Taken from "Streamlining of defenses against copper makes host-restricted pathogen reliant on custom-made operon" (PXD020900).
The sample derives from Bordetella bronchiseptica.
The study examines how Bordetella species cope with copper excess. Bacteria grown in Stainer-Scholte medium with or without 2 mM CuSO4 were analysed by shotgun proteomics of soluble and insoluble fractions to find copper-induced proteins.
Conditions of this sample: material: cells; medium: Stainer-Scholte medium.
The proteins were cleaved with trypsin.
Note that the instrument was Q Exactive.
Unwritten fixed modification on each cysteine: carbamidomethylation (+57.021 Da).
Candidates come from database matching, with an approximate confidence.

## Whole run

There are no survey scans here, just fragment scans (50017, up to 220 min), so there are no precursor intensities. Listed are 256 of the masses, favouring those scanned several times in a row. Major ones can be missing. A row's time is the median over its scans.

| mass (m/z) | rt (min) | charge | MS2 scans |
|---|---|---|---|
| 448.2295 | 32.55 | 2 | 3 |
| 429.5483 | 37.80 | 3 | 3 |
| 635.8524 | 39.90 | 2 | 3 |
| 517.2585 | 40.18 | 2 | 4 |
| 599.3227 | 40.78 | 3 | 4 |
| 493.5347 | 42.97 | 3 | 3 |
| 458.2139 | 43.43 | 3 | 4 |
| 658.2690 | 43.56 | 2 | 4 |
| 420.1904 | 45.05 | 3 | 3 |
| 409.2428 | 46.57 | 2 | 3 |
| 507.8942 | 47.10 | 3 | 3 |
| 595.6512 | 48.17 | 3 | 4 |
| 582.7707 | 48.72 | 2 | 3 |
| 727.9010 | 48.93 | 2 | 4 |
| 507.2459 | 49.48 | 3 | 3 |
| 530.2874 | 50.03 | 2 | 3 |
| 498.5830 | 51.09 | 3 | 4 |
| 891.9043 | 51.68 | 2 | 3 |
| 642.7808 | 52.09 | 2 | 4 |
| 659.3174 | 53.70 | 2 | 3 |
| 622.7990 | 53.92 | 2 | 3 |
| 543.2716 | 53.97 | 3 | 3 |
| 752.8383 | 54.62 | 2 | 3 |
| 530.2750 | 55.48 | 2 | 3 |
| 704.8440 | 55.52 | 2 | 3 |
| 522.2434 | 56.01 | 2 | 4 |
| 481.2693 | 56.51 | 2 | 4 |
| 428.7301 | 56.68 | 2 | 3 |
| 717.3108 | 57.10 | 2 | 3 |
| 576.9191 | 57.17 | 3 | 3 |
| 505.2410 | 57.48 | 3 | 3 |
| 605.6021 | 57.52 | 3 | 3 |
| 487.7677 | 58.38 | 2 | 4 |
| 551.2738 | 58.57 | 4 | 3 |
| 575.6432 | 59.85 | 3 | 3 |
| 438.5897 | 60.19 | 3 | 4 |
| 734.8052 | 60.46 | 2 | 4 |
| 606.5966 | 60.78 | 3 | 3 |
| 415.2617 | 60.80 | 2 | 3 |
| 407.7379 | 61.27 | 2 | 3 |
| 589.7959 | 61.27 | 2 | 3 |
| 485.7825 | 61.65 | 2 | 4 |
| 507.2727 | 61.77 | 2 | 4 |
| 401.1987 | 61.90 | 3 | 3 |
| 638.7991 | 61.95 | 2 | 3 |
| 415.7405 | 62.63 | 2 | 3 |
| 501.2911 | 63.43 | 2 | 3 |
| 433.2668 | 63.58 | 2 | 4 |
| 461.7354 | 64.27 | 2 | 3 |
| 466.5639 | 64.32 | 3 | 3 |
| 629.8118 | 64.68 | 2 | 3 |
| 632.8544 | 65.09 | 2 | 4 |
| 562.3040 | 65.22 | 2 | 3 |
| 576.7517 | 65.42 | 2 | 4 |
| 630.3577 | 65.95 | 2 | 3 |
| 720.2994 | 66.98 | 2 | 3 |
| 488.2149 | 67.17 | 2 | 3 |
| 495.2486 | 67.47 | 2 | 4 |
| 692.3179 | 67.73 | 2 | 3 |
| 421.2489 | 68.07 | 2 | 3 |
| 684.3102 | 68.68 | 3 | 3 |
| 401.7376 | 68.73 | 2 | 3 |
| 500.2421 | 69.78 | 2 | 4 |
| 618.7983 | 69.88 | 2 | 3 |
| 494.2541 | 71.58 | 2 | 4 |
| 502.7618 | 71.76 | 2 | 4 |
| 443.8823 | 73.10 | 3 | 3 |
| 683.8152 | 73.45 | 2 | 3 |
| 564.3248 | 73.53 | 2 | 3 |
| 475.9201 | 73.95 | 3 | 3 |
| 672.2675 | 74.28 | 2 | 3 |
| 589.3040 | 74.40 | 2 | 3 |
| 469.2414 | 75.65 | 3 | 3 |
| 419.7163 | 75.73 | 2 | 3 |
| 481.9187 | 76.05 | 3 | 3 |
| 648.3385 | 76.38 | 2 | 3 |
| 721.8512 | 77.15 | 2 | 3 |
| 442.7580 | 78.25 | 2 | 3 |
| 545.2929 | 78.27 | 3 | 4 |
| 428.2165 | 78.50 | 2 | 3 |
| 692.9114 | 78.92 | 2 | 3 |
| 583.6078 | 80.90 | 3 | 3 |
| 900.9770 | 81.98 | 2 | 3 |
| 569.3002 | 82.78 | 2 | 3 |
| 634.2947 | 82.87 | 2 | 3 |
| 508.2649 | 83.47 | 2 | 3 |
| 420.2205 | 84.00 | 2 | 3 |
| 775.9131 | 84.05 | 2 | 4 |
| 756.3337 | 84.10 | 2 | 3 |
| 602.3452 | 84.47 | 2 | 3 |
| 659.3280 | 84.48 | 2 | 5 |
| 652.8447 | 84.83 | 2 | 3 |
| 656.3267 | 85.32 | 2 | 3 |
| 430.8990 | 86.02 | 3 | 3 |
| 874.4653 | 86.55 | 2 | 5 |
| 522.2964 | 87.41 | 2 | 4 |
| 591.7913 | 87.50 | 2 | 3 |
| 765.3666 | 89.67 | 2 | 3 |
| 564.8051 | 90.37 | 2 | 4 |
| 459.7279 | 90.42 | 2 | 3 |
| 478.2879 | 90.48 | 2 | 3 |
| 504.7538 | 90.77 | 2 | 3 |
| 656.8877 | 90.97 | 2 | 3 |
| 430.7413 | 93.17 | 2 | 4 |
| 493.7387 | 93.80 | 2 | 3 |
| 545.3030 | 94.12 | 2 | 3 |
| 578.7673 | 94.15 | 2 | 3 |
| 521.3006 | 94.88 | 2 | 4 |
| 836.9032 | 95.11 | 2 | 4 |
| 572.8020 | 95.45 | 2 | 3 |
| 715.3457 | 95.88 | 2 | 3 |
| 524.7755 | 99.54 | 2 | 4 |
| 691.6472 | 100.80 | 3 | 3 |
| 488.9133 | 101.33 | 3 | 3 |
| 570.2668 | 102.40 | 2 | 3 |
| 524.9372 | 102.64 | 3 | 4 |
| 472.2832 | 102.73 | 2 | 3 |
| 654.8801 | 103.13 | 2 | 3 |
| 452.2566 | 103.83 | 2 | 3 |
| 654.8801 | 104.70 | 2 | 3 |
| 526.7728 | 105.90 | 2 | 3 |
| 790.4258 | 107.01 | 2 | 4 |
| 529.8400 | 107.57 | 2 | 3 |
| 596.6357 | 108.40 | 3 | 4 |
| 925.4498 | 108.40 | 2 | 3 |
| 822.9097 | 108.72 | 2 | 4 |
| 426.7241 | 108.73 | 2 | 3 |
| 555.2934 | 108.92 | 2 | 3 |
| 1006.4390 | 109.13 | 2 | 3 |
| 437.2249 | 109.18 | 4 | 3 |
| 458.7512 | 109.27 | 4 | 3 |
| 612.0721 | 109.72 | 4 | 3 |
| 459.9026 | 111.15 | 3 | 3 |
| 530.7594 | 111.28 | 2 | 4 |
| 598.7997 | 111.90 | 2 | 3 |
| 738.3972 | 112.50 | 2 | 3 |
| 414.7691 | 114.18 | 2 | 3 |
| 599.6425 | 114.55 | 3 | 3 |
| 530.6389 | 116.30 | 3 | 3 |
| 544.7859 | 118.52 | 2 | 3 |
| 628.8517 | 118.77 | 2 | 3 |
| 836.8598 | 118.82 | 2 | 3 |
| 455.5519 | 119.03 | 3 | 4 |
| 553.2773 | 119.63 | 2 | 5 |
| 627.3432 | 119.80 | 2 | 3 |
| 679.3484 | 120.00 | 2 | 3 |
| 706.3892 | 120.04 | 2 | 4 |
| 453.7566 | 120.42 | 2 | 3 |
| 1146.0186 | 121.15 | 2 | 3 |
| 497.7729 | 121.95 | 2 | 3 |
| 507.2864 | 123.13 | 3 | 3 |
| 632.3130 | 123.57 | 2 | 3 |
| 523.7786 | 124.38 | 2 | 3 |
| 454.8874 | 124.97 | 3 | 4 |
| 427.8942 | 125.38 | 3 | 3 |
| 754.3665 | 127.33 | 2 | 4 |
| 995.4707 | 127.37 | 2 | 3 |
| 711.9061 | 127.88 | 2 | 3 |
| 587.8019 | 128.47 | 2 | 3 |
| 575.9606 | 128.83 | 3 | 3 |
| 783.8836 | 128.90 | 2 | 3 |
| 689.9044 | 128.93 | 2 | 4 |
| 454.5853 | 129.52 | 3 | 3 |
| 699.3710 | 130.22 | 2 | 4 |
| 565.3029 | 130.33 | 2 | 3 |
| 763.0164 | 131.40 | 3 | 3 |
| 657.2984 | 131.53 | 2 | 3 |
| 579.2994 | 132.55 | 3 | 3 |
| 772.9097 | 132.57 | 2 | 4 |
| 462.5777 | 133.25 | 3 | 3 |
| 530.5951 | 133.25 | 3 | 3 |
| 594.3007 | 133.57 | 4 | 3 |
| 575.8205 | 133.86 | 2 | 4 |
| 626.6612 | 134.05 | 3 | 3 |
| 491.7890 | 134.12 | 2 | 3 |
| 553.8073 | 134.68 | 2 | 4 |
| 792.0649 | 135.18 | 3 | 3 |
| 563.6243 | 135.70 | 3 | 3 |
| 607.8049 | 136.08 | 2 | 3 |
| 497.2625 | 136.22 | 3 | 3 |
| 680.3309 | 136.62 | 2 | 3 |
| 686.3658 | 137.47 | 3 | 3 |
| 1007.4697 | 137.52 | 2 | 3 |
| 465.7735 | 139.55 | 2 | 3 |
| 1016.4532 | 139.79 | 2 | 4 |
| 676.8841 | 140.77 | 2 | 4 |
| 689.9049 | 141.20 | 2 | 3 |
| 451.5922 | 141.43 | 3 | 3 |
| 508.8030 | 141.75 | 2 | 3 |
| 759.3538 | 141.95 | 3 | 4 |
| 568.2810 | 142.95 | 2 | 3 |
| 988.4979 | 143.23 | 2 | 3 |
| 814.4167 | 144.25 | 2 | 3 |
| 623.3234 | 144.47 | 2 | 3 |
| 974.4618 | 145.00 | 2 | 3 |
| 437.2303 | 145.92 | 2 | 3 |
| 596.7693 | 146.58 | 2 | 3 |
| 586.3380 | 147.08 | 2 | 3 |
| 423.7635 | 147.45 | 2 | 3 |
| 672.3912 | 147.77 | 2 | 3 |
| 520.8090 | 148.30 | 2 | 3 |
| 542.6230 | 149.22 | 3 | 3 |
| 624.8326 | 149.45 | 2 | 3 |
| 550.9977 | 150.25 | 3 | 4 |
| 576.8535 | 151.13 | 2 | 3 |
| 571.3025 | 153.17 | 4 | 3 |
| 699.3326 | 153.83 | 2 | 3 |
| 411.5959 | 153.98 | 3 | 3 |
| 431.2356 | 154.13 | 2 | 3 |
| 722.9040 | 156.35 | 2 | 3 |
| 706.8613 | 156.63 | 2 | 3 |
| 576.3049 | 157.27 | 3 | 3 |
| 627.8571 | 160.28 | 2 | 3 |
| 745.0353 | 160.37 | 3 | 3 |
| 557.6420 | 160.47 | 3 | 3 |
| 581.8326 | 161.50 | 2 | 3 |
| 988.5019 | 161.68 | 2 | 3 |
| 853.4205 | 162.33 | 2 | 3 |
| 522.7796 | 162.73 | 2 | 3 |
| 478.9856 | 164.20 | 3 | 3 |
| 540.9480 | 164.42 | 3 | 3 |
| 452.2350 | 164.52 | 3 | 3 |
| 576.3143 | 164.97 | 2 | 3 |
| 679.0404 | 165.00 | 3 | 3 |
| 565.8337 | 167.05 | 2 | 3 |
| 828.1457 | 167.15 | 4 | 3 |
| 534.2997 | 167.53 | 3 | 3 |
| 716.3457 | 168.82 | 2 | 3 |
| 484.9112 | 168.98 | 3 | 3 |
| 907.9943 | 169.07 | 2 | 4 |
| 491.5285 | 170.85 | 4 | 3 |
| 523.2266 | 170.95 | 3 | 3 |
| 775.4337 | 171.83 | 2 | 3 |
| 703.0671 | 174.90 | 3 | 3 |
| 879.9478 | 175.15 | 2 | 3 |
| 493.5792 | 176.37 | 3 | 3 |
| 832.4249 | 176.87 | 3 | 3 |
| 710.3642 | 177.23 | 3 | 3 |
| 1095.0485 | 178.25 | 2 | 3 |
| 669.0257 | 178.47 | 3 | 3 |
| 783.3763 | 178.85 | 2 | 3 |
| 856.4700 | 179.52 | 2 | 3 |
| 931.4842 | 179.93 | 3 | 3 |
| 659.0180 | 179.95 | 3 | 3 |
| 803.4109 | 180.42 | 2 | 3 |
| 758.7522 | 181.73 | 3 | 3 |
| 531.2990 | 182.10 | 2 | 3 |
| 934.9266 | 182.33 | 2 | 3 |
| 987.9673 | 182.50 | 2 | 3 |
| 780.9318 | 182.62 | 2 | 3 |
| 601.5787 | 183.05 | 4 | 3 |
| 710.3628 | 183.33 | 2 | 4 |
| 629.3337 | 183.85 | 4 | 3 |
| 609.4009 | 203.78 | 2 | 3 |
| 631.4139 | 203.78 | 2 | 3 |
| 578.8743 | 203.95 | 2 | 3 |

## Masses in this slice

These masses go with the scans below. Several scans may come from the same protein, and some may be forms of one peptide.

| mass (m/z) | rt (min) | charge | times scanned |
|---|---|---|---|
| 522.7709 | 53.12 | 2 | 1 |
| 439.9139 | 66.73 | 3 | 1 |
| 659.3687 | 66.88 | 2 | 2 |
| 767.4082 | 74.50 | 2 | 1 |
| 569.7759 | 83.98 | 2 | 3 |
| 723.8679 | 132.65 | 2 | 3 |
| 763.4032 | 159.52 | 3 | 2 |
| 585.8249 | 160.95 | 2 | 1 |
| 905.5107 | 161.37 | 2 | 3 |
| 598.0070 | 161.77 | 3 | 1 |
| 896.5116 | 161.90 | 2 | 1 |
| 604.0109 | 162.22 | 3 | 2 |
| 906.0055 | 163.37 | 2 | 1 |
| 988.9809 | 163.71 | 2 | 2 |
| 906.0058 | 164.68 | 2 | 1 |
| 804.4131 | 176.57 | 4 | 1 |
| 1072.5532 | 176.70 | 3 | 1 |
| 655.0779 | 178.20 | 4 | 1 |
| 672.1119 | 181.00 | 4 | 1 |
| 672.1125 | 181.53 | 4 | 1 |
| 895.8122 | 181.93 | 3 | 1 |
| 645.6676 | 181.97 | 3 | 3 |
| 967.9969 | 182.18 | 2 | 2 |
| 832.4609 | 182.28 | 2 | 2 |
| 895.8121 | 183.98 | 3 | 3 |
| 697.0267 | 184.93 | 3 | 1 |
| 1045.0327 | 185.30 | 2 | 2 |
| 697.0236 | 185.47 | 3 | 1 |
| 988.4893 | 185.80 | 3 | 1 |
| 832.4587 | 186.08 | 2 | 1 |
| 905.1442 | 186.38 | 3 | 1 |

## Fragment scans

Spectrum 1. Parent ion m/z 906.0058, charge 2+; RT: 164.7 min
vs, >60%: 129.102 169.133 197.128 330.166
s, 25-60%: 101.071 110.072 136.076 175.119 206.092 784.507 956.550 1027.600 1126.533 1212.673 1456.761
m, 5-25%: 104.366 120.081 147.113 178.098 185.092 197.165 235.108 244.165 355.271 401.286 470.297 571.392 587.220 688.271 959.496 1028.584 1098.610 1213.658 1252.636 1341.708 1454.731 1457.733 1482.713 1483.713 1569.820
Peak annotations:
m/z 101.071: imm(Q)
m/z 175.119: y1
m/z 355.271: b3
m/z 401.286: y3
m/z 470.297: b4
m/z 571.392: y5
m/z 784.507: y7
m/z 956.550: y9
m/z 1027.600: y10
m/z 1212.673: y12
m/z 1341.708: y13
m/z 1569.820: y15
What it could be:
#1 KLLDQ(+0.98)GQAGDNVGILLR (toss-up)
#2 KLLDQGQ(+0.98)AGDNVGILLR (toss-up)
From: Elongation factor Tu (tuf1, Q79G84)

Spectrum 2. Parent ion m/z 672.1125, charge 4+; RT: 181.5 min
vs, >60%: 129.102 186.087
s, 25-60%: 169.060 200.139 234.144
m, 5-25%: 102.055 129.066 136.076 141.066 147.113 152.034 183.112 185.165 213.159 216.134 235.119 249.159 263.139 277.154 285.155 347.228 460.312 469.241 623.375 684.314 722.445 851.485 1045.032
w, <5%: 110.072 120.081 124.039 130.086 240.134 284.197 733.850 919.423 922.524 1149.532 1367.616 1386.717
Peak annotations:
m/z 102.055: imm(E)
m/z 110.072: imm(H)
m/z 120.081: imm(F)
m/z 129.102: y1-H2O
m/z 130.086: y1-NH3
m/z 136.076: imm(Y)
m/z 147.113: y1
m/z 169.060: b2-NH3
m/z 185.165: int VL-CO
m/z 186.087: b2
m/z 200.139: int AK
m/z 213.159: int VL
m/z 216.134: y2-H2O
m/z 234.144: y2
m/z 235.119: int PH
m/z 249.159: int YI-CO
m/z 263.139: int VY
m/z 277.154: int YI
m/z 284.197: int VLA
m/z 285.155: b3
m/z 347.228: y3
m/z 460.312: y4
m/z 469.241: int PGSIN
m/z 623.375: y5
m/z 722.445: y6
m/z 851.485: y7
m/z 922.524: y8
m/z 1045.032: y19++
m/z 1386.717: y12
What it could be:
#1 GQVLAKPGSINPHTDFTAEVYILSK (near certain)
From: Elongation factor Tu (tuf1, Q79G84)

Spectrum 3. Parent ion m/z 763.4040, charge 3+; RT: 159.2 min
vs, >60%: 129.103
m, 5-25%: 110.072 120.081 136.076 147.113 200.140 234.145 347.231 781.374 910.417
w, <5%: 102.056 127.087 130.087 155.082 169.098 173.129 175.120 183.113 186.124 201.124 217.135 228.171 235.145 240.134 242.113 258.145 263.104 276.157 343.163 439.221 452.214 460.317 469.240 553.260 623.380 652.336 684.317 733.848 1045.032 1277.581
Relative to scan 2, the neutral mass is about 397.23 Da lighter. Shared peaks include scan 2's y1, y2, y3, y4, y5 and y19++.
Peak annotations:
m/z 102.056: imm(E)
m/z 110.072: imm(H)
m/z 120.081: imm(F)
m/z 129.103: y1-H2O
m/z 130.087: y1-NH3
m/z 136.076: imm(Y)
m/z 147.113: y1
m/z 169.098: b4-NH3++
m/z 183.113: b2-NH3
m/z 200.140: b2
m/z 234.145: y2
m/z 240.134: int GSI-H2O
m/z 242.113: int PGS
m/z 258.145: int GSI
m/z 347.231: y3
m/z 460.317: y4
m/z 469.240: int PGSIN
m/z 623.380: y5
m/z 1045.032: y19++
What it could be:
#1 AKPGSINPHTDFTAEVYILSK (very likely)
From: Elongation factor Tu (tuf1, Q79G84)

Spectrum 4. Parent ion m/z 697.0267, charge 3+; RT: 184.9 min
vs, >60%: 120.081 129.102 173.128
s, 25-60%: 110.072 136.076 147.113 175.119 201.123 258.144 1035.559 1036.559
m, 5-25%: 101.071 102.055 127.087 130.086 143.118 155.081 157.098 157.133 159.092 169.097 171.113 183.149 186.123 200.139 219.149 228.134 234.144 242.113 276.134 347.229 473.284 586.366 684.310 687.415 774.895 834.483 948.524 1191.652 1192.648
Against scan 3, the neutral mass is about 199.13 Da lighter. Recurring here: scan 3's y1, y2 and y3.
Peak annotations:
m/z 102.055: imm(E)
m/z 110.072: imm(H)
m/z 120.081: imm(F)
m/z 127.087: a2
m/z 129.102: y1-H2O
m/z 130.086: y1-NH3
m/z 136.076: imm(Y)
m/z 147.113: y1
m/z 155.081: b2
m/z 234.144: y2
m/z 242.113: b3
m/z 258.144: int GSI
m/z 347.229: y3
m/z 684.310: b13++
What it could be:
#1 PGSINPHTDFTAEVYILSK (very likely)
From: Elongation factor Tu (tuf1, Q79G84)

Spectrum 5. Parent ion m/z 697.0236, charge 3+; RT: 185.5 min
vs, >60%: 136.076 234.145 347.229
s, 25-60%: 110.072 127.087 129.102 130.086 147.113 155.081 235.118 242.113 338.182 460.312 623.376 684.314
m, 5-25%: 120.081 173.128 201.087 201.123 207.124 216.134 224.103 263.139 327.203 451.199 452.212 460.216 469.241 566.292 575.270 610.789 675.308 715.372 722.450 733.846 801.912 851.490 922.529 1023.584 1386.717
The same precursor as scan 4. Recurring here: that scan's b2, b3, b13++, y1, y2 and y3.
Peak annotations:
m/z 110.072: imm(H)
m/z 120.081: imm(F)
m/z 127.087: a2
m/z 129.102: y1-H2O
m/z 130.086: y1-NH3
m/z 136.076: imm(Y)
m/z 147.113: y1
m/z 155.081: b2
m/z 173.128: int SI-CO
m/z 201.087: int AE
m/z 201.123: int SI
m/z 207.124: int PH-CO
m/z 216.134: y2-H2O
m/z 224.103: b3-H2O
m/z 234.145: y2
m/z 235.118: int PH
m/z 242.113: b3
m/z 263.139: int VY
m/z 347.229: y3
m/z 452.212: b5-NH3
m/z 460.216: b9++
m/z 460.312: y4
m/z 469.241: b5
m/z 566.292: b6
m/z 575.270: b11-H2O++
m/z 610.789: b12-H2O++
m/z 623.376: y5
m/z 675.308: b13-H2O++
m/z 684.314: b13++
m/z 722.450: y6
m/z 733.846: b14++
m/z 801.912: y14-H2O++
m/z 851.490: y7
m/z 922.529: y8
m/z 1386.717: y12
What it could be:
#1 PGSINPHTDFTAEVYILSK (near certain)
From: Elongation factor Tu (tuf1, Q79G84)

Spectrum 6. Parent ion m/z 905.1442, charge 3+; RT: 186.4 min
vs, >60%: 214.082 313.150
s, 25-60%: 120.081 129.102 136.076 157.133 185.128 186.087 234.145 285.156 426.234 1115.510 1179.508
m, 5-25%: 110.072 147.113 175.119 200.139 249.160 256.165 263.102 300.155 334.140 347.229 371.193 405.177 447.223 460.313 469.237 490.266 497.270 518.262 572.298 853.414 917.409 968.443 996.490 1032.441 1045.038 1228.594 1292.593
Peak annotations:
m/z 110.072: imm(H)
m/z 120.081: imm(F)
m/z 129.102: y1-H2O
m/z 136.076: imm(Y)
m/z 147.113: y1
m/z 157.133: int LA-CO
m/z 185.128: int LA
m/z 186.087: a2
m/z 200.139: int AK
m/z 214.082: b2
m/z 234.145: y2
m/z 263.102: int DF
m/z 285.156: a3
m/z 300.155: int AEV
m/z 313.150: b3
m/z 347.229: y3
m/z 426.234: b4
m/z 460.313: y4
m/z 469.237: int PGSIN
m/z 497.270: b5
m/z 996.490: b19++
m/z 1045.038: y19++
What it could be:
#1 (+27.99)-GQVLAKPGSINPHTDFTAEVYILSK (toss-up)
From: Elongation factor Tu (tuf1, Q79G84), if the peptide is right

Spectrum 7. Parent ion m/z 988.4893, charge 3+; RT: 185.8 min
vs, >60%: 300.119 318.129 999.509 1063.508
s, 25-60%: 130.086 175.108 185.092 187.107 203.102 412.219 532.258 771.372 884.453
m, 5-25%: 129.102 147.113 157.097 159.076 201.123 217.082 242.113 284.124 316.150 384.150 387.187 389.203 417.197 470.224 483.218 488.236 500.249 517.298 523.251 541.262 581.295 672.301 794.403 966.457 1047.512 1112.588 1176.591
Peak annotations:
m/z 129.102: y1-H2O
m/z 130.086: y1-NH3
m/z 147.113: y1
m/z 159.076: int TG
m/z 175.108: a2
m/z 185.092: b2-H2O
m/z 187.107: int VS
m/z 201.123: int VT
m/z 203.102: b2
m/z 217.082: int TD
m/z 284.124: int PAD
m/z 300.119: b3-H2O
m/z 316.150: int TDV
m/z 318.129: b3
m/z 384.150: int PGDN
m/z 387.187: int GTID
m/z 389.203: a4
m/z 412.219: int PADK
m/z 417.197: b4
m/z 483.218: int PGDNV
m/z 517.298: y5-CH4SO
m/z 523.251: y10-H2O++
m/z 532.258: y10++
m/z 541.262: int PADKE
m/z 581.295: y5
m/z 672.301: int PADKEM
m/z 794.403: y7
m/z 966.457: y9
m/z 999.509: b19++
m/z 1063.508: y10
m/z 1112.588: y11-CH4SO
m/z 1176.591: y11
What it could be:
#1 TTDVTGTIDLPADKEMVLPGDNVSM(+15.99)TVK (very likely)
From: Elongation factor Tu (tuf1, Q79G84)

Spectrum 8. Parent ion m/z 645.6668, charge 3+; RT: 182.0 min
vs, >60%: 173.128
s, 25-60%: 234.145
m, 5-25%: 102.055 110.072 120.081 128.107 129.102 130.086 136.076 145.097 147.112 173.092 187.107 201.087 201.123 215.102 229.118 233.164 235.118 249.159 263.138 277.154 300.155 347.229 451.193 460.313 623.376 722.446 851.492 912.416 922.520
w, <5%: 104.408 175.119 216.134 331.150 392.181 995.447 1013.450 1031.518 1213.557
Against scan 5, the neutral mass is about 154.07 Da lighter. The peaks in common include scan 5's y1, y2, y3, y4, y5, y6, y7 and y8.
Peak annotations:
m/z 102.055: imm(E)
m/z 110.072: imm(H)
m/z 120.081: imm(F)
m/z 129.102: y1-H2O
m/z 130.086: y1-NH3
m/z 136.076: imm(Y)
m/z 145.097: int TA-CO
m/z 147.112: y1
m/z 173.092: int TA
m/z 173.128: a2
m/z 201.087: int AE
m/z 201.123: b2
m/z 216.134: y2-H2O
m/z 229.118: int EV
m/z 234.145: y2
m/z 235.118: int PH
m/z 249.159: int YI-CO
m/z 263.138: int VY
m/z 277.154: int YI
m/z 300.155: int AEV
m/z 347.229: y3
m/z 392.181: int EVY
m/z 451.193: int PHTD
m/z 460.313: y4
m/z 623.376: y5
m/z 722.446: y6
m/z 851.492: y7
m/z 912.416: b8
m/z 922.520: y8
m/z 995.447: b9-H2O
m/z 1213.557: b11
What it could be:
#1 SINPHTDFTAEVYILSK (near certain)
From: Elongation factor Tu (tuf1, Q79G84)

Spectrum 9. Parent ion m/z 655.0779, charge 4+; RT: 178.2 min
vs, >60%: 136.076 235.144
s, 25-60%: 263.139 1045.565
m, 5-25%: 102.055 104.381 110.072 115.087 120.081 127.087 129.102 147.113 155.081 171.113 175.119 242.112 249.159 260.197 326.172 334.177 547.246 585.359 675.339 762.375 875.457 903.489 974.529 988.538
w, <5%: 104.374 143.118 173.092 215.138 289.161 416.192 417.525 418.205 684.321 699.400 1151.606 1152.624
Relative to scan 4, this peptide measures about 528.22 Da heavier. Recurring here: scan 4's b2, b3 and b13++. Shifted by that mass: that scan's y1 to 675.339 (y6 here), y2 to 762.375 (y7 here), y3 to 875.457 (y8 here).
Peak annotations:
m/z 102.055: imm(E)
m/z 110.072: imm(H)
m/z 120.081: imm(F)
m/z 127.087: a2
m/z 136.076: imm(Y)
m/z 155.081: b2
m/z 173.092: int TA
m/z 175.119: y1
m/z 235.144: int VY-CO
m/z 242.112: b3
m/z 263.139: int VY
m/z 289.161: y3
m/z 418.205: y4
m/z 547.246: y5
m/z 675.339: y6
m/z 684.321: b13++
m/z 762.375: y7
m/z 875.457: y8
m/z 988.538: y9
m/z 1151.606: y10
What it could be:
#1 PGSINPHTDFTAEVYILSKEEGGR (near certain)
From: Elongation factor Tu (tuf1, Q79G84)

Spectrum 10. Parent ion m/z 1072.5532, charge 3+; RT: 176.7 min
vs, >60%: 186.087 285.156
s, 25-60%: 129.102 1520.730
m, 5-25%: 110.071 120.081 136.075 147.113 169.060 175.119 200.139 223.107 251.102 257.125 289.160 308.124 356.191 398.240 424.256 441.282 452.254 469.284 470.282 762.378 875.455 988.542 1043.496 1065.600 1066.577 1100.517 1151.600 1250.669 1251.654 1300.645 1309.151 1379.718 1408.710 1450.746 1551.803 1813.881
Peak annotations:
m/z 110.071: imm(H)
m/z 120.081: imm(F)
m/z 136.075: imm(Y)
m/z 169.060: b2-NH3
m/z 175.119: y1
m/z 186.087: b2
m/z 200.139: int AK
m/z 285.156: b3
m/z 289.160: y3
m/z 398.240: b4
m/z 441.282: a5
m/z 452.254: b5-NH3
m/z 469.284: b5
m/z 762.378: y7
m/z 875.455: y8
m/z 988.542: y9
m/z 1065.600: b11
m/z 1151.600: y10
m/z 1250.669: y11
m/z 1300.645: y24-NH3++
m/z 1309.151: y24++
m/z 1379.718: y12
m/z 1408.710: y26++
m/z 1450.746: y13
m/z 1551.803: y14
m/z 1813.881: y16
What it could be:
#1 GQVLAKPGSINPHTDFTAEVYILSKEEGGR as its M+2 isotope (near certain)
From: Elongation factor Tu (tuf1, Q79G84)

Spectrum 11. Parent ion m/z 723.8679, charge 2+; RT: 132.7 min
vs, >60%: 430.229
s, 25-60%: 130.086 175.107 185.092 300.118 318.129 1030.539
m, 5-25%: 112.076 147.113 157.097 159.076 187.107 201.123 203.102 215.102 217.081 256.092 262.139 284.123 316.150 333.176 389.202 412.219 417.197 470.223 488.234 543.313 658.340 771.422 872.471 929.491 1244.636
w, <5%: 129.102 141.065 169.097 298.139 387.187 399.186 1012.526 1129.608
Against scan 7, the neutral mass is about 1516.72 Da lighter. The peaks in common include that scan's b2, b3, b4 and y1.
Peak annotations:
m/z 129.102: y1-H2O
m/z 130.086: y1-NH3
m/z 141.065: int TG-H2O
m/z 147.113: y1
m/z 159.076: int TG
m/z 169.097: int PA
m/z 175.107: a2
m/z 185.092: b2-H2O
m/z 187.107: int DV-CO
m/z 201.123: int VT
m/z 203.102: b2
m/z 215.102: int DV
m/z 217.081: int TD
m/z 262.139: y2
m/z 284.123: int PAD
m/z 300.118: b3-H2O
m/z 316.150: y3-NH3
m/z 318.129: b3
m/z 333.176: y3
m/z 387.187: int GTID
m/z 389.202: a4
m/z 399.186: b4-H2O
m/z 412.219: y4-H2O
m/z 417.197: b4
m/z 430.229: y4
m/z 543.313: y5
m/z 658.340: y6
m/z 771.422: y7
m/z 872.471: y8
m/z 929.491: y9
m/z 1012.526: y10-H2O
m/z 1030.539: y10
m/z 1129.608: y11
m/z 1244.636: y12
What it could be:
#1 TTDVTGTIDLPADK (near certain)
From: Elongation factor Tu (tuf1, Q79G84)

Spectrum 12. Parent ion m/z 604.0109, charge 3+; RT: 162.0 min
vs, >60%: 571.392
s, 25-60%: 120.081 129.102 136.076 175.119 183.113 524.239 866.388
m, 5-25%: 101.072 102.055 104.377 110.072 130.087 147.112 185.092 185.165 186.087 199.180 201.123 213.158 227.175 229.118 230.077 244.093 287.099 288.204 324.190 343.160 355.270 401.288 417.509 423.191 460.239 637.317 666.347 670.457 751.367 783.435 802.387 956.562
Peak annotations:
m/z 101.072: imm(Q)
m/z 175.119: y1
m/z 244.093: int AGD
m/z 287.099: int GDN
m/z 288.204: y2
m/z 355.270: b3
m/z 401.288: y3
m/z 571.392: y5
m/z 670.457: y6
m/z 783.435: b7
m/z 956.562: y9
What it could be:
#1 KLLDQGQAGDNVGILLR (near certain)
From: Elongation factor Tu (tuf1, Q79G84)

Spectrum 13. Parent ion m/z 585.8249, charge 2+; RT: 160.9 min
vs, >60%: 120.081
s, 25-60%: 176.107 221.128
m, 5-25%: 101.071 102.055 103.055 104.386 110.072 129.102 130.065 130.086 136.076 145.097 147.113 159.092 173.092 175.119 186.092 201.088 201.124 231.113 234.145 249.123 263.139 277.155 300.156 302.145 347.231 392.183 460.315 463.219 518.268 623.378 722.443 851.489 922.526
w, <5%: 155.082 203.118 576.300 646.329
Against scan 8, the neutral mass is about 764.34 Da lighter. Recurring here: that scan's y1, y2, y3, y4, y5, y6, y7 and y8.
Peak annotations:
m/z 102.055: imm(E)
m/z 120.081: imm(F)
m/z 129.102: y1-H2O
m/z 130.086: y1-NH3
m/z 136.076: imm(Y)
m/z 145.097: int TA-CO
m/z 147.113: y1
m/z 155.082: int TA-H2O
m/z 173.092: int TA
m/z 201.088: int AE
m/z 201.124: int LS
m/z 221.128: a2
m/z 231.113: b2-H2O
m/z 234.145: y2
m/z 249.123: b2
m/z 263.139: int VY
m/z 277.155: int YI
m/z 300.156: int AEV
m/z 347.231: y3
m/z 392.183: int EVY
m/z 460.315: y4
m/z 463.219: int AEVY
m/z 623.378: y5
m/z 722.443: y6
m/z 851.489: y7
m/z 922.526: y8
What it could be:
#1 FTAEVYILSK (near certain)
From: Elongation factor Tu (tuf1, Q79G84)

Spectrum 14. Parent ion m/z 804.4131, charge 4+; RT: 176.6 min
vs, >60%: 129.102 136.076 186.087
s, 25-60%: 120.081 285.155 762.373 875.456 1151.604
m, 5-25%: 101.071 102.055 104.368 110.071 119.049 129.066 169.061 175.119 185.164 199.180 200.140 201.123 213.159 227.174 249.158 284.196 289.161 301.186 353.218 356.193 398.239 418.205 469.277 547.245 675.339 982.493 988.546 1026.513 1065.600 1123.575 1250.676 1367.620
Peak annotations:
m/z 101.071: imm(Q)
m/z 102.055: imm(E)
m/z 110.071: imm(H)
m/z 120.081: imm(F)
m/z 136.076: imm(Y)
m/z 169.061: b2-NH3
m/z 175.119: y1
m/z 185.164: int VL-CO
m/z 186.087: b2
m/z 199.180: int IL-CO
m/z 200.140: int AK
m/z 201.123: int SI
m/z 213.159: int VL
m/z 227.174: int IL
m/z 284.196: int VLA
m/z 285.155: b3
m/z 289.161: y3
m/z 398.239: b4
m/z 418.205: y4
m/z 469.277: b5
m/z 547.245: y5
m/z 675.339: y6
m/z 762.373: y7
m/z 875.456: y8
m/z 982.493: b19++
m/z 988.546: y9
m/z 1026.513: y18++
m/z 1065.600: b11
m/z 1151.604: y10
m/z 1250.676: y11
What it could be:
#1 GQVLAKPGSINPHTDFTAEVYILSKEEGGR as its M+1 isotope (likely)
#2 GQVLAKPGSIN(+0.98)PHTDFTAEVYILSKEEGGR (long shot)
From: Elongation factor Tu (tuf1, Q79G84)

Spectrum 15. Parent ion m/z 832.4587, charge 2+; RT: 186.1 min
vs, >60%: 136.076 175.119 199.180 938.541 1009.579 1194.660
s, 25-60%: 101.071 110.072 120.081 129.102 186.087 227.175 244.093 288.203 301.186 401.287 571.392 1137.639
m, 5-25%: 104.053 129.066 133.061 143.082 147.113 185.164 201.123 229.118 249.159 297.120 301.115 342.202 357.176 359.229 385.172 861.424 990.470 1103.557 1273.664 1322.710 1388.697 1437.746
Against scan 12, the neutral mass is about 146.11 Da lighter. The peaks in common include that scan's y1, y2, y3 and y5.
Peak annotations:
m/z 101.071: imm(Q)
m/z 129.066: int AG
m/z 175.119: y1
m/z 186.087: int QG
m/z 199.180: a2
m/z 201.123: int LD-CO
m/z 227.175: b2
m/z 229.118: int LD
m/z 244.093: int DQ
m/z 288.203: y2
m/z 301.115: int DQG
m/z 342.202: b3
m/z 357.176: int LDQ
m/z 401.287: y3
m/z 571.392: y5
m/z 938.541: y9
m/z 1009.579: y10
m/z 1137.639: y11
m/z 1194.660: y12
m/z 1322.710: y13
m/z 1437.746: y14
What it could be:
#1 LLDQGQAGD(-18.01)NVGILLR (very likely)
From: Elongation factor Tu (tuf1, Q79G84)

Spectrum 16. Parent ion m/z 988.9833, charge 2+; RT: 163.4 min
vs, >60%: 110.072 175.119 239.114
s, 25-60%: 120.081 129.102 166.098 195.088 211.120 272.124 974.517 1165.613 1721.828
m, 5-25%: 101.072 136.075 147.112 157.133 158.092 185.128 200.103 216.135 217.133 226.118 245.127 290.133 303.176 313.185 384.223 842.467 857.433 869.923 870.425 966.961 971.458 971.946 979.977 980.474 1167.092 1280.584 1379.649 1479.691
Peak annotations:
m/z 101.072: imm(Q)
m/z 110.072: imm(H)
m/z 120.081: imm(F)
m/z 136.075: imm(Y)
m/z 158.092: y1-NH3
m/z 175.119: y1
m/z 211.120: a2
m/z 217.133: int PF-CO
m/z 226.118: int PQ
m/z 239.114: b2
m/z 245.127: int PF
m/z 857.433: y6
m/z 869.923: y13++
m/z 870.425: y13++ M+1
m/z 979.977: precursor-H2O++
m/z 980.474: precursor-NH3++
m/z 1721.828: y13-NH3
What it could be:
#1 HTPFFNGYRPQFYFR (toss-up)
From: Elongation factor Tu (tuf1, Q79G84), if the peptide is right

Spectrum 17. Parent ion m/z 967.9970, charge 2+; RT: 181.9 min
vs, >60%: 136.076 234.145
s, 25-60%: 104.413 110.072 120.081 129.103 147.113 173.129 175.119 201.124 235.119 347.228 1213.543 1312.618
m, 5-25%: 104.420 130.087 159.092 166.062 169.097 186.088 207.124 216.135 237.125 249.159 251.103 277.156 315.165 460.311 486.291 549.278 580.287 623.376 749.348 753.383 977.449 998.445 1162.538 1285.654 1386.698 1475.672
Same neutral mass as scan 8, in a different charge state and at about the same time. Recurring here: scan 8's b2, b11, y1, y2, y3, y4 and y5.
Peak annotations:
m/z 110.072: imm(H)
m/z 120.081: imm(F)
m/z 129.103: y1-H2O
m/z 130.087: y1-NH3
m/z 136.076: imm(Y)
m/z 147.113: y1
m/z 173.129: a2
m/z 201.124: b2
m/z 207.124: int PH-CO
m/z 216.135: y2-H2O
m/z 234.145: y2
m/z 235.119: int PH
m/z 249.159: int YI-CO
m/z 277.156: int YI
m/z 315.165: b3
m/z 347.228: y3
m/z 460.311: y4
m/z 549.278: b5
m/z 623.376: y5
m/z 753.383: y13-H2O++
m/z 1213.543: b11
m/z 1285.654: y11
m/z 1312.618: b12
m/z 1386.698: y12
m/z 1475.672: b13
What it could be:
#1 SINPHTDFTAEVYILSK (near certain)
From: Elongation factor Tu (tuf1, Q79G84)

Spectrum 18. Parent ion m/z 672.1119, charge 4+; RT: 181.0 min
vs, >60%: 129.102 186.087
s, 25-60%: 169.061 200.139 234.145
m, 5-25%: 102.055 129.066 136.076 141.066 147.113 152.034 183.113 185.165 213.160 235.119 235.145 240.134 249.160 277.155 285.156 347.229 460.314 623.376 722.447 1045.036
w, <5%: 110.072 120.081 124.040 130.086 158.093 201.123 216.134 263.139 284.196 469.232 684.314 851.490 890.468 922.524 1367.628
Same precursor as scan 2. Shared peaks include that scan's y2, y3, y4, y5, y6, y7, y8 and y19++.
Peak annotations:
m/z 102.055: imm(E)
m/z 110.072: imm(H)
m/z 120.081: imm(F)
m/z 129.102: y1-H2O
m/z 130.086: y1-NH3
m/z 136.076: imm(Y)
m/z 147.113: y1
m/z 158.093: a2
m/z 169.061: b2-NH3
m/z 183.113: int SI-H2O
m/z 185.165: int VL-CO
m/z 186.087: b2
m/z 200.139: int AK
m/z 201.123: int SI
m/z 213.160: int VL
m/z 216.134: y2-H2O
m/z 234.145: y2
m/z 235.119: int PH
m/z 235.145: int VY-CO
m/z 249.160: int YI-CO
m/z 263.139: int VY
m/z 277.155: int YI
m/z 284.196: int VLA
m/z 285.156: b3
m/z 347.229: y3
m/z 460.314: y4
m/z 623.376: y5
m/z 722.447: y6
m/z 851.490: y7
m/z 922.524: y8
m/z 1045.036: y19++
What it could be:
#1 GQVLAKPGSINPHTDFTAEVYILSK (very likely)
From: Elongation factor Tu (tuf1, Q79G84)

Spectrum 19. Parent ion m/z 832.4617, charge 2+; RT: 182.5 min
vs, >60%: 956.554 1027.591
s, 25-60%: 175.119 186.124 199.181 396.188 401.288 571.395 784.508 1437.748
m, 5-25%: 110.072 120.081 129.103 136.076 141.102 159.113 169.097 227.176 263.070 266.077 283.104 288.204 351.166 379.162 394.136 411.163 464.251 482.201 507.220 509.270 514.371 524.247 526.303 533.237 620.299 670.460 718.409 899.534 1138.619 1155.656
Same precursor as scan 15, but 4 min earlier. A modification may sit on another residue here, which would move the fragments between the two sites. Recurring here: that scan's b2, y1, y2, y3, y5 and y14.
Peak annotations:
m/z 175.119: y1
m/z 199.181: a2
m/z 227.176: b2
m/z 283.104: int D(-18.01)QG
m/z 288.204: y2
m/z 396.188: int LD(-18.01)QG
m/z 401.288: y3
m/z 411.163: int D(-18.01)QGQ
m/z 509.270: b5
m/z 514.371: y4
m/z 571.395: y5
m/z 620.299: b6-NH3
m/z 670.460: y6
m/z 784.508: y7
m/z 899.534: y8
m/z 956.554: y9
m/z 1027.591: y10
m/z 1138.619: y11-NH3
m/z 1155.656: y11
m/z 1437.748: y14
What it could be:
#1 LLD(-18.01)QGQAGDNVGILLR (very likely)
From: Elongation factor Tu (tuf1, Q79G84)

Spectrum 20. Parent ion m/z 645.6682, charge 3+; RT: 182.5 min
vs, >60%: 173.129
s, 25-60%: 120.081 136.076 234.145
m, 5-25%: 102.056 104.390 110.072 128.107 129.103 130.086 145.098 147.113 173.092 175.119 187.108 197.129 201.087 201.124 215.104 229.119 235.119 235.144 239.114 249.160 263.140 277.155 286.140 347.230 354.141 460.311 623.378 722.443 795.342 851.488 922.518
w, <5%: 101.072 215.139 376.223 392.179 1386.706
Same neutral mass as scan 17, at another charge. Shared peaks include scan 17's b2, y1, y2, y3, y4, y5 and y12.
Peak annotations:
m/z 102.056: imm(E)
m/z 110.072: imm(H)
m/z 120.081: imm(F)
m/z 129.103: y1-H2O
m/z 130.086: y1-NH3
m/z 136.076: imm(Y)
m/z 145.098: int TA-CO
m/z 147.113: y1
m/z 173.092: int TA
m/z 173.129: a2
m/z 201.087: int AE
m/z 201.124: b2
m/z 229.119: int EV
m/z 234.145: y2
m/z 235.119: int PH
m/z 235.144: int VY-CO
m/z 239.114: int HT
m/z 249.160: int YI-CO
m/z 263.140: int VY
m/z 277.155: int YI
m/z 347.230: y3
m/z 354.141: int HTD
m/z 376.223: int VYI
m/z 392.179: int EVY
m/z 460.311: y4
m/z 623.378: y5
m/z 722.443: y6
m/z 851.488: y7
m/z 922.518: y8
m/z 1386.706: y12
What it could be:
#1 SINPHTDFTAEVYILSK (near certain)
From: Elongation factor Tu (tuf1, Q79G84)

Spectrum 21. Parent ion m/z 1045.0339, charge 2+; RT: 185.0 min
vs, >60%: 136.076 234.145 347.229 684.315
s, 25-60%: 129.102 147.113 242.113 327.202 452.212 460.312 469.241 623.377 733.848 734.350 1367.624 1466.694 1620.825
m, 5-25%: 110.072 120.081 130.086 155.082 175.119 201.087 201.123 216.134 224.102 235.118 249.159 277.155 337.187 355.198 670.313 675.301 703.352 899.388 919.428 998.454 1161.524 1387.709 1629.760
The same neutral mass as scan 5, in a different charge state and at about the same time. The peaks in common include that scan's b5, b13++, b14++, y1, y2, y3, y4 and y5.
Peak annotations:
m/z 110.072: imm(H)
m/z 120.081: imm(F)
m/z 129.102: y1-H2O
m/z 130.086: y1-NH3
m/z 136.076: imm(Y)
m/z 147.113: y1
m/z 155.082: b2
m/z 201.087: int AE
m/z 201.123: int SI
m/z 216.134: y2-H2O
m/z 224.102: b3-H2O
m/z 234.145: y2
m/z 235.118: int PH
m/z 242.113: b3
m/z 249.159: int YI-CO
m/z 277.155: int YI
m/z 327.202: a4
m/z 337.187: b4-H2O
m/z 347.229: y3
m/z 355.198: b4
m/z 452.212: b5-NH3
m/z 460.312: y4
m/z 469.241: b5
m/z 623.377: y5
m/z 684.315: b13++
m/z 703.352: b7
m/z 733.848: b14++
m/z 734.350: b14++ M+1
m/z 919.428: b9
m/z 1367.624: b13
m/z 1466.694: b14
m/z 1620.825: y14
m/z 1629.760: b15
What it could be:
#1 PGSINPHTDFTAEVYILSK (near certain)
From: Elongation factor Tu (tuf1, Q79G84)

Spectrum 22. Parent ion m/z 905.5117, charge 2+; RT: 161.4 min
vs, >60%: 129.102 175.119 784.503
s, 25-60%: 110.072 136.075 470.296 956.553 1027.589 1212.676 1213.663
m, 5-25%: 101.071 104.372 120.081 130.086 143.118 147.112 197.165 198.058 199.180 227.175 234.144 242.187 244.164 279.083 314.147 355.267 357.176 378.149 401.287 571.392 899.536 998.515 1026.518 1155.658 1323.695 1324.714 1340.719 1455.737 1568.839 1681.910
Same neutral mass as scan 12, in a different charge state. Recurring here: scan 12's b3, y1, y3, y5 and y9.
Peak annotations:
m/z 101.071: imm(Q)
m/z 175.119: y1
m/z 199.180: int LL-CO
m/z 227.175: int LL
m/z 242.187: b2
m/z 314.147: int QGQ
m/z 355.267: b3
m/z 357.176: int LDQ
m/z 401.287: y3
m/z 470.296: b4
m/z 571.392: y5
m/z 784.503: y7
m/z 899.536: y8
m/z 956.553: y9
m/z 1026.518: b10
m/z 1027.589: y10
m/z 1155.658: y11
m/z 1212.676: y12
m/z 1323.695: y13-NH3
m/z 1340.719: y13
m/z 1455.737: y14
m/z 1568.839: y15
m/z 1681.910: y16
What it could be:
#1 KLLDQGQAGDNVGILLR (near certain)
From: Elongation factor Tu (tuf1, Q79G84)

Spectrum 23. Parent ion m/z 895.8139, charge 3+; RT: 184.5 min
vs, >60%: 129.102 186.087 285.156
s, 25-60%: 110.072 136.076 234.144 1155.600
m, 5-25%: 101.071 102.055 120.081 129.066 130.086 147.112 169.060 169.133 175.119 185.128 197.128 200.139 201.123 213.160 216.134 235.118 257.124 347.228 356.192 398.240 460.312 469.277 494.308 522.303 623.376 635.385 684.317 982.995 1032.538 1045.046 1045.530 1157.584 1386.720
The same neutral mass as scan 2, in a different charge state, but 3 min later. The peaks in common include scan 2's b2, b3, y1, y2, y3, y4, y5 and y12.
Peak annotations:
m/z 101.071: imm(Q)
m/z 102.055: imm(E)
m/z 110.072: imm(H)
m/z 120.081: imm(F)
m/z 129.102: y1-H2O
m/z 130.086: y1-NH3
m/z 136.076: imm(Y)
m/z 147.112: y1
m/z 169.060: b2-NH3
m/z 185.128: int LA
m/z 186.087: b2
m/z 200.139: int AK
m/z 201.123: int SI
m/z 213.160: int VL
m/z 216.134: y2-H2O
m/z 234.144: y2
m/z 235.118: int PH
m/z 285.156: b3
m/z 347.228: y3
m/z 398.240: b4
m/z 460.312: y4
m/z 469.277: b5
m/z 623.376: y5
m/z 1386.720: y12
What it could be:
#1 GQVLAKPGSINPHTDFTAEVYILSK (very likely)
From: Elongation factor Tu (tuf1, Q79G84)

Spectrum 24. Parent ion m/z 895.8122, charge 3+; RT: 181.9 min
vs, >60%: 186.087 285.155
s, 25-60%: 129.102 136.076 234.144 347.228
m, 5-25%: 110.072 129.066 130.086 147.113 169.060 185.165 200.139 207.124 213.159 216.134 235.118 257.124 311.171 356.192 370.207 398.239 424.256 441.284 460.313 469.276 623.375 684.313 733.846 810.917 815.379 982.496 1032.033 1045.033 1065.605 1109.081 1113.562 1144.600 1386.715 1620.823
The same neutral mass as scan 18, at another charge. Recurring here: that scan's b2, b3, y1, y2, y3, y4, y5 and y19++.
Peak annotations:
m/z 110.072: imm(H)
m/z 129.102: y1-H2O
m/z 130.086: y1-NH3
m/z 136.076: imm(Y)
m/z 147.113: y1
m/z 169.060: b2-NH3
m/z 185.165: int VL-CO
m/z 186.087: b2
m/z 200.139: int AK
m/z 207.124: int PH-CO
m/z 213.159: int VL
m/z 216.134: y2-H2O
m/z 234.144: y2
m/z 235.118: int PH
m/z 285.155: b3
m/z 347.228: y3
m/z 370.207: int KPGS
m/z 398.239: b4
m/z 441.284: a5
m/z 460.313: y4
m/z 469.276: b5
m/z 623.375: y5
m/z 810.917: y14++
m/z 982.496: b19++
m/z 1032.033: b20++
m/z 1045.033: y19++
m/z 1065.605: b11
m/z 1109.081: y20++
m/z 1113.562: b21++
m/z 1144.600: y21++
m/z 1386.715: y12
m/z 1620.823: y14
What it could be:
#1 GQVLAKPGSINPHTDFTAEVYILSK (near certain)
From: Elongation factor Tu (tuf1, Q79G84)

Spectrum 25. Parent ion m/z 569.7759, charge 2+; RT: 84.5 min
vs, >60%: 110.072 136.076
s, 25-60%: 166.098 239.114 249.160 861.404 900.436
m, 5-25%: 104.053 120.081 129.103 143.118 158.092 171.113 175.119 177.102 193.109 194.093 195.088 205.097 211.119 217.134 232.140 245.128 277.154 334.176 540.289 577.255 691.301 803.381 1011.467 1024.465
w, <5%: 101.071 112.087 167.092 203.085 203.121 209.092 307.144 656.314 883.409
Peak annotations:
m/z 110.072: imm(H)
m/z 112.087: imm(R-NH3)
m/z 120.081: imm(F)
m/z 136.076: imm(Y)
m/z 158.092: y1-NH3
m/z 175.119: y1
m/z 211.119: a2
m/z 217.134: int PF-CO
m/z 239.114: b2
m/z 245.128: int PF
m/z 656.314: y5
m/z 803.381: y6
m/z 883.409: y7-NH3
m/z 900.436: y7
What it could be:
#1 HTPFFNGYR (near certain)
From: Elongation factor Tu (tuf1, Q79G84)

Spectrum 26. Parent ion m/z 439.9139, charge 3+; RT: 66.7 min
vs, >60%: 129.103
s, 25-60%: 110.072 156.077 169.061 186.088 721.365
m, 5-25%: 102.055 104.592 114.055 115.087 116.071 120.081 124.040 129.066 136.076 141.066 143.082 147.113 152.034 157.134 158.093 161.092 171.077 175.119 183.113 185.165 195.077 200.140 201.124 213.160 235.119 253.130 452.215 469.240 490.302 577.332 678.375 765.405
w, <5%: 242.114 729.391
Peak annotations:
m/z 110.072: imm(H)
m/z 156.077: y1
m/z 158.093: a2
m/z 169.061: b2-NH3
m/z 186.088: b2
m/z 235.119: y2-H2O
m/z 242.114: int PGS
m/z 253.130: y2
m/z 469.240: int PGSIN
m/z 721.365: y7
What it could be:
#1 GQVLAKPGSINPH (very likely)
From: Elongation factor Tu (tuf1, Q79G84)

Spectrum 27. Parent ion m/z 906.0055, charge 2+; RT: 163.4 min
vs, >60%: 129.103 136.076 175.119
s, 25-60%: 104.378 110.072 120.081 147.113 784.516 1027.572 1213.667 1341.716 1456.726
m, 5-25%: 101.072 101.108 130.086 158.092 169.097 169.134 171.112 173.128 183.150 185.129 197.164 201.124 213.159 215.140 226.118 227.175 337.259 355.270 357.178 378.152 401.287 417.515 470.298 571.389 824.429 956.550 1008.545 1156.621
Against scan 12, the neutral mass is about 0.99 Da heavier. Recurring here: that scan's b3, y1, y3, y5 and y9.
Peak annotations:
m/z 101.072: imm(Q)
m/z 101.108: a1
m/z 158.092: y1-NH3
m/z 175.119: y1
m/z 337.259: b3-H2O
m/z 355.270: b3
m/z 357.178: int LDQ
m/z 401.287: y3
m/z 470.298: b4
m/z 571.389: y5
m/z 784.516: y7
m/z 956.550: y9
m/z 1027.572: y10
m/z 1156.621: y11
m/z 1213.667: y12
m/z 1341.716: y13
m/z 1456.726: y14
What it could be:
#1 KLLDQGQ(+0.98)AGDNVGILLR (near certain)
From: Elongation factor Tu (tuf1, Q79G84)

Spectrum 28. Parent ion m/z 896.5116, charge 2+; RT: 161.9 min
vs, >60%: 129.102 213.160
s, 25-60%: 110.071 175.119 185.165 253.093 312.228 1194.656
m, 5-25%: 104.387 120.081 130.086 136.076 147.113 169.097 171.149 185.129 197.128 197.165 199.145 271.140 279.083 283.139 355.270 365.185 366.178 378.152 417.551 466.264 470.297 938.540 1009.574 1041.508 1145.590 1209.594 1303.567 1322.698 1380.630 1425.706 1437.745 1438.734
Peak annotations:
m/z 175.119: y1
m/z 271.140: int NVG
m/z 355.270: b3
m/z 470.297: b4
m/z 938.540: y9
m/z 1009.574: y10
m/z 1194.656: y12
m/z 1437.745: y14
What it could be:
#1 KLLDQGQAGD(-18.01)NVGILLR (long shot)
From: Elongation factor Tu (tuf1, Q79G84), if the peptide is right

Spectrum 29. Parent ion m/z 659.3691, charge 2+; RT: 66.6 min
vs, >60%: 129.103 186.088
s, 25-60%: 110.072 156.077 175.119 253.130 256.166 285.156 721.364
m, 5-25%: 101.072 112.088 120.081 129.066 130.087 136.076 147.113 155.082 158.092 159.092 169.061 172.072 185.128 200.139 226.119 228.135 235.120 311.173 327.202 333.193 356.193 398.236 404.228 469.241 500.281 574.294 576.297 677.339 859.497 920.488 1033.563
Same neutral mass as scan 26, at another charge and at about the same time. Recurring here: scan 26's b2, y1, y2 and y7.
Peak annotations:
m/z 101.072: imm(Q)
m/z 110.072: imm(H)
m/z 155.082: int PG
m/z 156.077: y1
m/z 158.092: a2
m/z 169.061: b2-NH3
m/z 185.128: int LA
m/z 186.088: b2
m/z 200.139: int AK
m/z 228.135: int QV
m/z 235.120: y2-H2O
m/z 253.130: y2
m/z 285.156: b3
m/z 398.236: b4
m/z 469.241: int PGSIN
m/z 721.364: y7
m/z 920.488: y9
What it could be:
#1 GQVLAKPGSINPH (near certain)
From: Elongation factor Tu (tuf1, Q79G84)

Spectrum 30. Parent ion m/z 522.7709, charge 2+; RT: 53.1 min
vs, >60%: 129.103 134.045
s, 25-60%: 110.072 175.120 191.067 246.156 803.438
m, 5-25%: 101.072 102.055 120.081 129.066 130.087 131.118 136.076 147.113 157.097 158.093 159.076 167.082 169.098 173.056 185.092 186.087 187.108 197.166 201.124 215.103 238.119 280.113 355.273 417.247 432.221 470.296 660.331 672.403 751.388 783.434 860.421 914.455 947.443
Compared with scan 22, this peptide measures about 765.48 Da lighter. The peaks in common include scan 22's b3 and b4. Shifted by that mass: scan 22's y9 to 191.067 (y2 here).
Peak annotations:
m/z 101.072: imm(Q)
m/z 134.045: y1
m/z 173.056: y2-H2O
m/z 191.067: y2
m/z 355.273: b3
m/z 470.296: b4
m/z 783.434: b7
What it could be:
#1 KLLDQGQAGD (near certain)
From: Elongation factor Tu (tuf1, Q79G84)

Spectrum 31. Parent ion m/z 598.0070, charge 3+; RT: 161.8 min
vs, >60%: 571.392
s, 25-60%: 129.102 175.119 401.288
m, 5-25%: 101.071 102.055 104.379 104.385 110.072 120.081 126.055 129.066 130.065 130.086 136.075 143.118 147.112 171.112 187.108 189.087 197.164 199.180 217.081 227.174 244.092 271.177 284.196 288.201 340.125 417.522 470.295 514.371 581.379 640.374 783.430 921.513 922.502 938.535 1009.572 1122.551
Relative to scan 22, this peptide measures about 18.01 Da lighter. The peaks in common include that scan's b4, y1, y3 and y5. Shifted by that mass: scan 22's y9 to 938.535, y10 to 1009.572.
Peak annotations:
m/z 101.071: imm(Q)
m/z 129.066: int AG
m/z 143.118: int GI-CO
m/z 171.112: int GI
m/z 175.119: y1
m/z 199.180: int LL-CO
m/z 227.174: int LL
m/z 244.092: int DQ
m/z 271.177: y2-NH3
m/z 284.196: int GIL
m/z 288.201: y2
m/z 340.125: int AGD(-18.01)N
m/z 401.288: y3
m/z 470.295: b4
m/z 514.371: y4
m/z 571.392: y5
m/z 783.430: b7
m/z 921.513: y9-NH3
m/z 938.535: y9
m/z 1009.572: y10
m/z 1122.551: b11
What it could be:
#1 KLLDQGQAGD(-18.01)NVGILLR (very likely)
From: Elongation factor Tu (tuf1, Q79G84)

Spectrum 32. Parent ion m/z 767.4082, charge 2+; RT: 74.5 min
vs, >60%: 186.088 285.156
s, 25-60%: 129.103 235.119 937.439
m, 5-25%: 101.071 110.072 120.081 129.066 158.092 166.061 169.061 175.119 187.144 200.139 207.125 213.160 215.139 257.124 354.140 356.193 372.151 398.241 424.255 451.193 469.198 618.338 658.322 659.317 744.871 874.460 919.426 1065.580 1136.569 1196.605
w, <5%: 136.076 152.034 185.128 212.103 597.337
Against scan 29, the neutral mass is about 216.08 Da heavier. The peaks in common include that scan's b2, b3 and b4. Moved by the same mass: that scan's y1 to 372.151 (y3 here), y7 to 937.439 (y9 here), y9 to 1136.569 (y11 here).
Peak annotations:
m/z 101.071: imm(Q)
m/z 110.072: imm(H)
m/z 158.092: a2
m/z 169.061: b2-NH3
m/z 185.128: int LA
m/z 186.088: b2
m/z 200.139: int AK
m/z 207.125: int PH-CO
m/z 212.103: int NP
m/z 213.160: int VL
m/z 235.119: int PH
m/z 285.156: b3
m/z 354.140: y3-H2O
m/z 372.151: y3
m/z 398.241: b4
m/z 451.193: y4-H2O
m/z 919.426: y9-H2O
m/z 937.439: y9
m/z 1136.569: y11
What it could be:
#1 GQVLAKPGSINPHTD (very likely)
From: Elongation factor Tu (tuf1, Q79G84)

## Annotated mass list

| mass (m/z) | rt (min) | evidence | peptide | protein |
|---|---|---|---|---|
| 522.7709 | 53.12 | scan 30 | KLLDQGQAGD | tuf1 |
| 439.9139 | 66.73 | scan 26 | GQVLAKPGSINPH | tuf1 |
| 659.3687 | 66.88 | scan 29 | GQVLAKPGSINPH | tuf1 |
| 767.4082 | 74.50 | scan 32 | GQVLAKPGSINPHTD | tuf1 |
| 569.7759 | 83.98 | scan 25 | HTPFFNGYR | tuf1 |
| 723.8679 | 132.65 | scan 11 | TTDVTGTIDLPADK | tuf1 |
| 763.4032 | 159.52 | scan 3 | AKPGSINPHTDFTAEVYILSK | tuf1 |
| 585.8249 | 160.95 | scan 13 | FTAEVYILSK | tuf1 |
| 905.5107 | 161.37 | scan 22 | KLLDQGQAGDNVGILLR | tuf1 |
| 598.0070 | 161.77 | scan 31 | KLLDQGQAGD(-18.01)NVGILLR | tuf1 |
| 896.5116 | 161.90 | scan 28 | KLLDQGQAGD(-18.01)NVGILLR (only a guess) | tuf1, if the peptide is right |
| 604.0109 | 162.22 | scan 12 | KLLDQGQAGDNVGILLR | tuf1 |
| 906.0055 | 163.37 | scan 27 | KLLDQGQ(+0.98)AGDNVGILLR | tuf1 |
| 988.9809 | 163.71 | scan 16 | HTPFFNGYRPQFYFR (uncertain) | tuf1, if the peptide is right |
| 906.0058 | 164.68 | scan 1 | KLLDQ(+0.98)GQAGDNVGILLR (site uncertain) | tuf1 |
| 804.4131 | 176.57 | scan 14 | GQVLAKPGSINPHTDFTAEVYILSKEEGGR as its M+1 isotope (uncertain) | tuf1 |
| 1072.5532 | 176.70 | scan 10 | GQVLAKPGSINPHTDFTAEVYILSKEEGGR as its M+2 isotope | tuf1 |
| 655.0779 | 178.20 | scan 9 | PGSINPHTDFTAEVYILSKEEGGR | tuf1 |
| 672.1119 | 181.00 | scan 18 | GQVLAKPGSINPHTDFTAEVYILSK | tuf1 |
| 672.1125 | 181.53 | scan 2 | GQVLAKPGSINPHTDFTAEVYILSK | tuf1 |
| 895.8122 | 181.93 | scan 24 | GQVLAKPGSINPHTDFTAEVYILSK | tuf1 |
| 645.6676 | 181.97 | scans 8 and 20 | SINPHTDFTAEVYILSK | tuf1 |
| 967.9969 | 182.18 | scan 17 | SINPHTDFTAEVYILSK | tuf1 |
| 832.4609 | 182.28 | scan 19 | LLD(-18.01)QGQAGDNVGILLR | tuf1 |
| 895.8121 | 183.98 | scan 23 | GQVLAKPGSINPHTDFTAEVYILSK | tuf1 |
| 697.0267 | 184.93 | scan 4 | PGSINPHTDFTAEVYILSK | tuf1 |
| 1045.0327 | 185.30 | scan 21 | PGSINPHTDFTAEVYILSK | tuf1 |
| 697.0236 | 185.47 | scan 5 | PGSINPHTDFTAEVYILSK | tuf1 |
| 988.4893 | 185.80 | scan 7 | TTDVTGTIDLPADKEMVLPGDNVSM(+15.99)TVK | tuf1 |
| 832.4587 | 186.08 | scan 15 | LLDQGQAGD(-18.01)NVGILLR | tuf1 |
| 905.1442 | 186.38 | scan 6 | (+27.99)-GQVLAKPGSINPHTDFTAEVYILSK (only a guess) | tuf1, if the peptide is right |

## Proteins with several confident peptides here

- Scans 1, 2, 3, 4, 5, 7, 8, 9, 10, 11, 12, 13, 14, 15, 17, 18, 19, 20, 21, 22, 23, 24, 25, 26, 27, 29, 30, 31 and 32: 15 peptides of Elongation factor Tu (tuf1, Q79G84). These scans cover residues 266-282, 292-330 and 337-364 of its 396 residues. Scans 6, 16 and 28 may belong here too.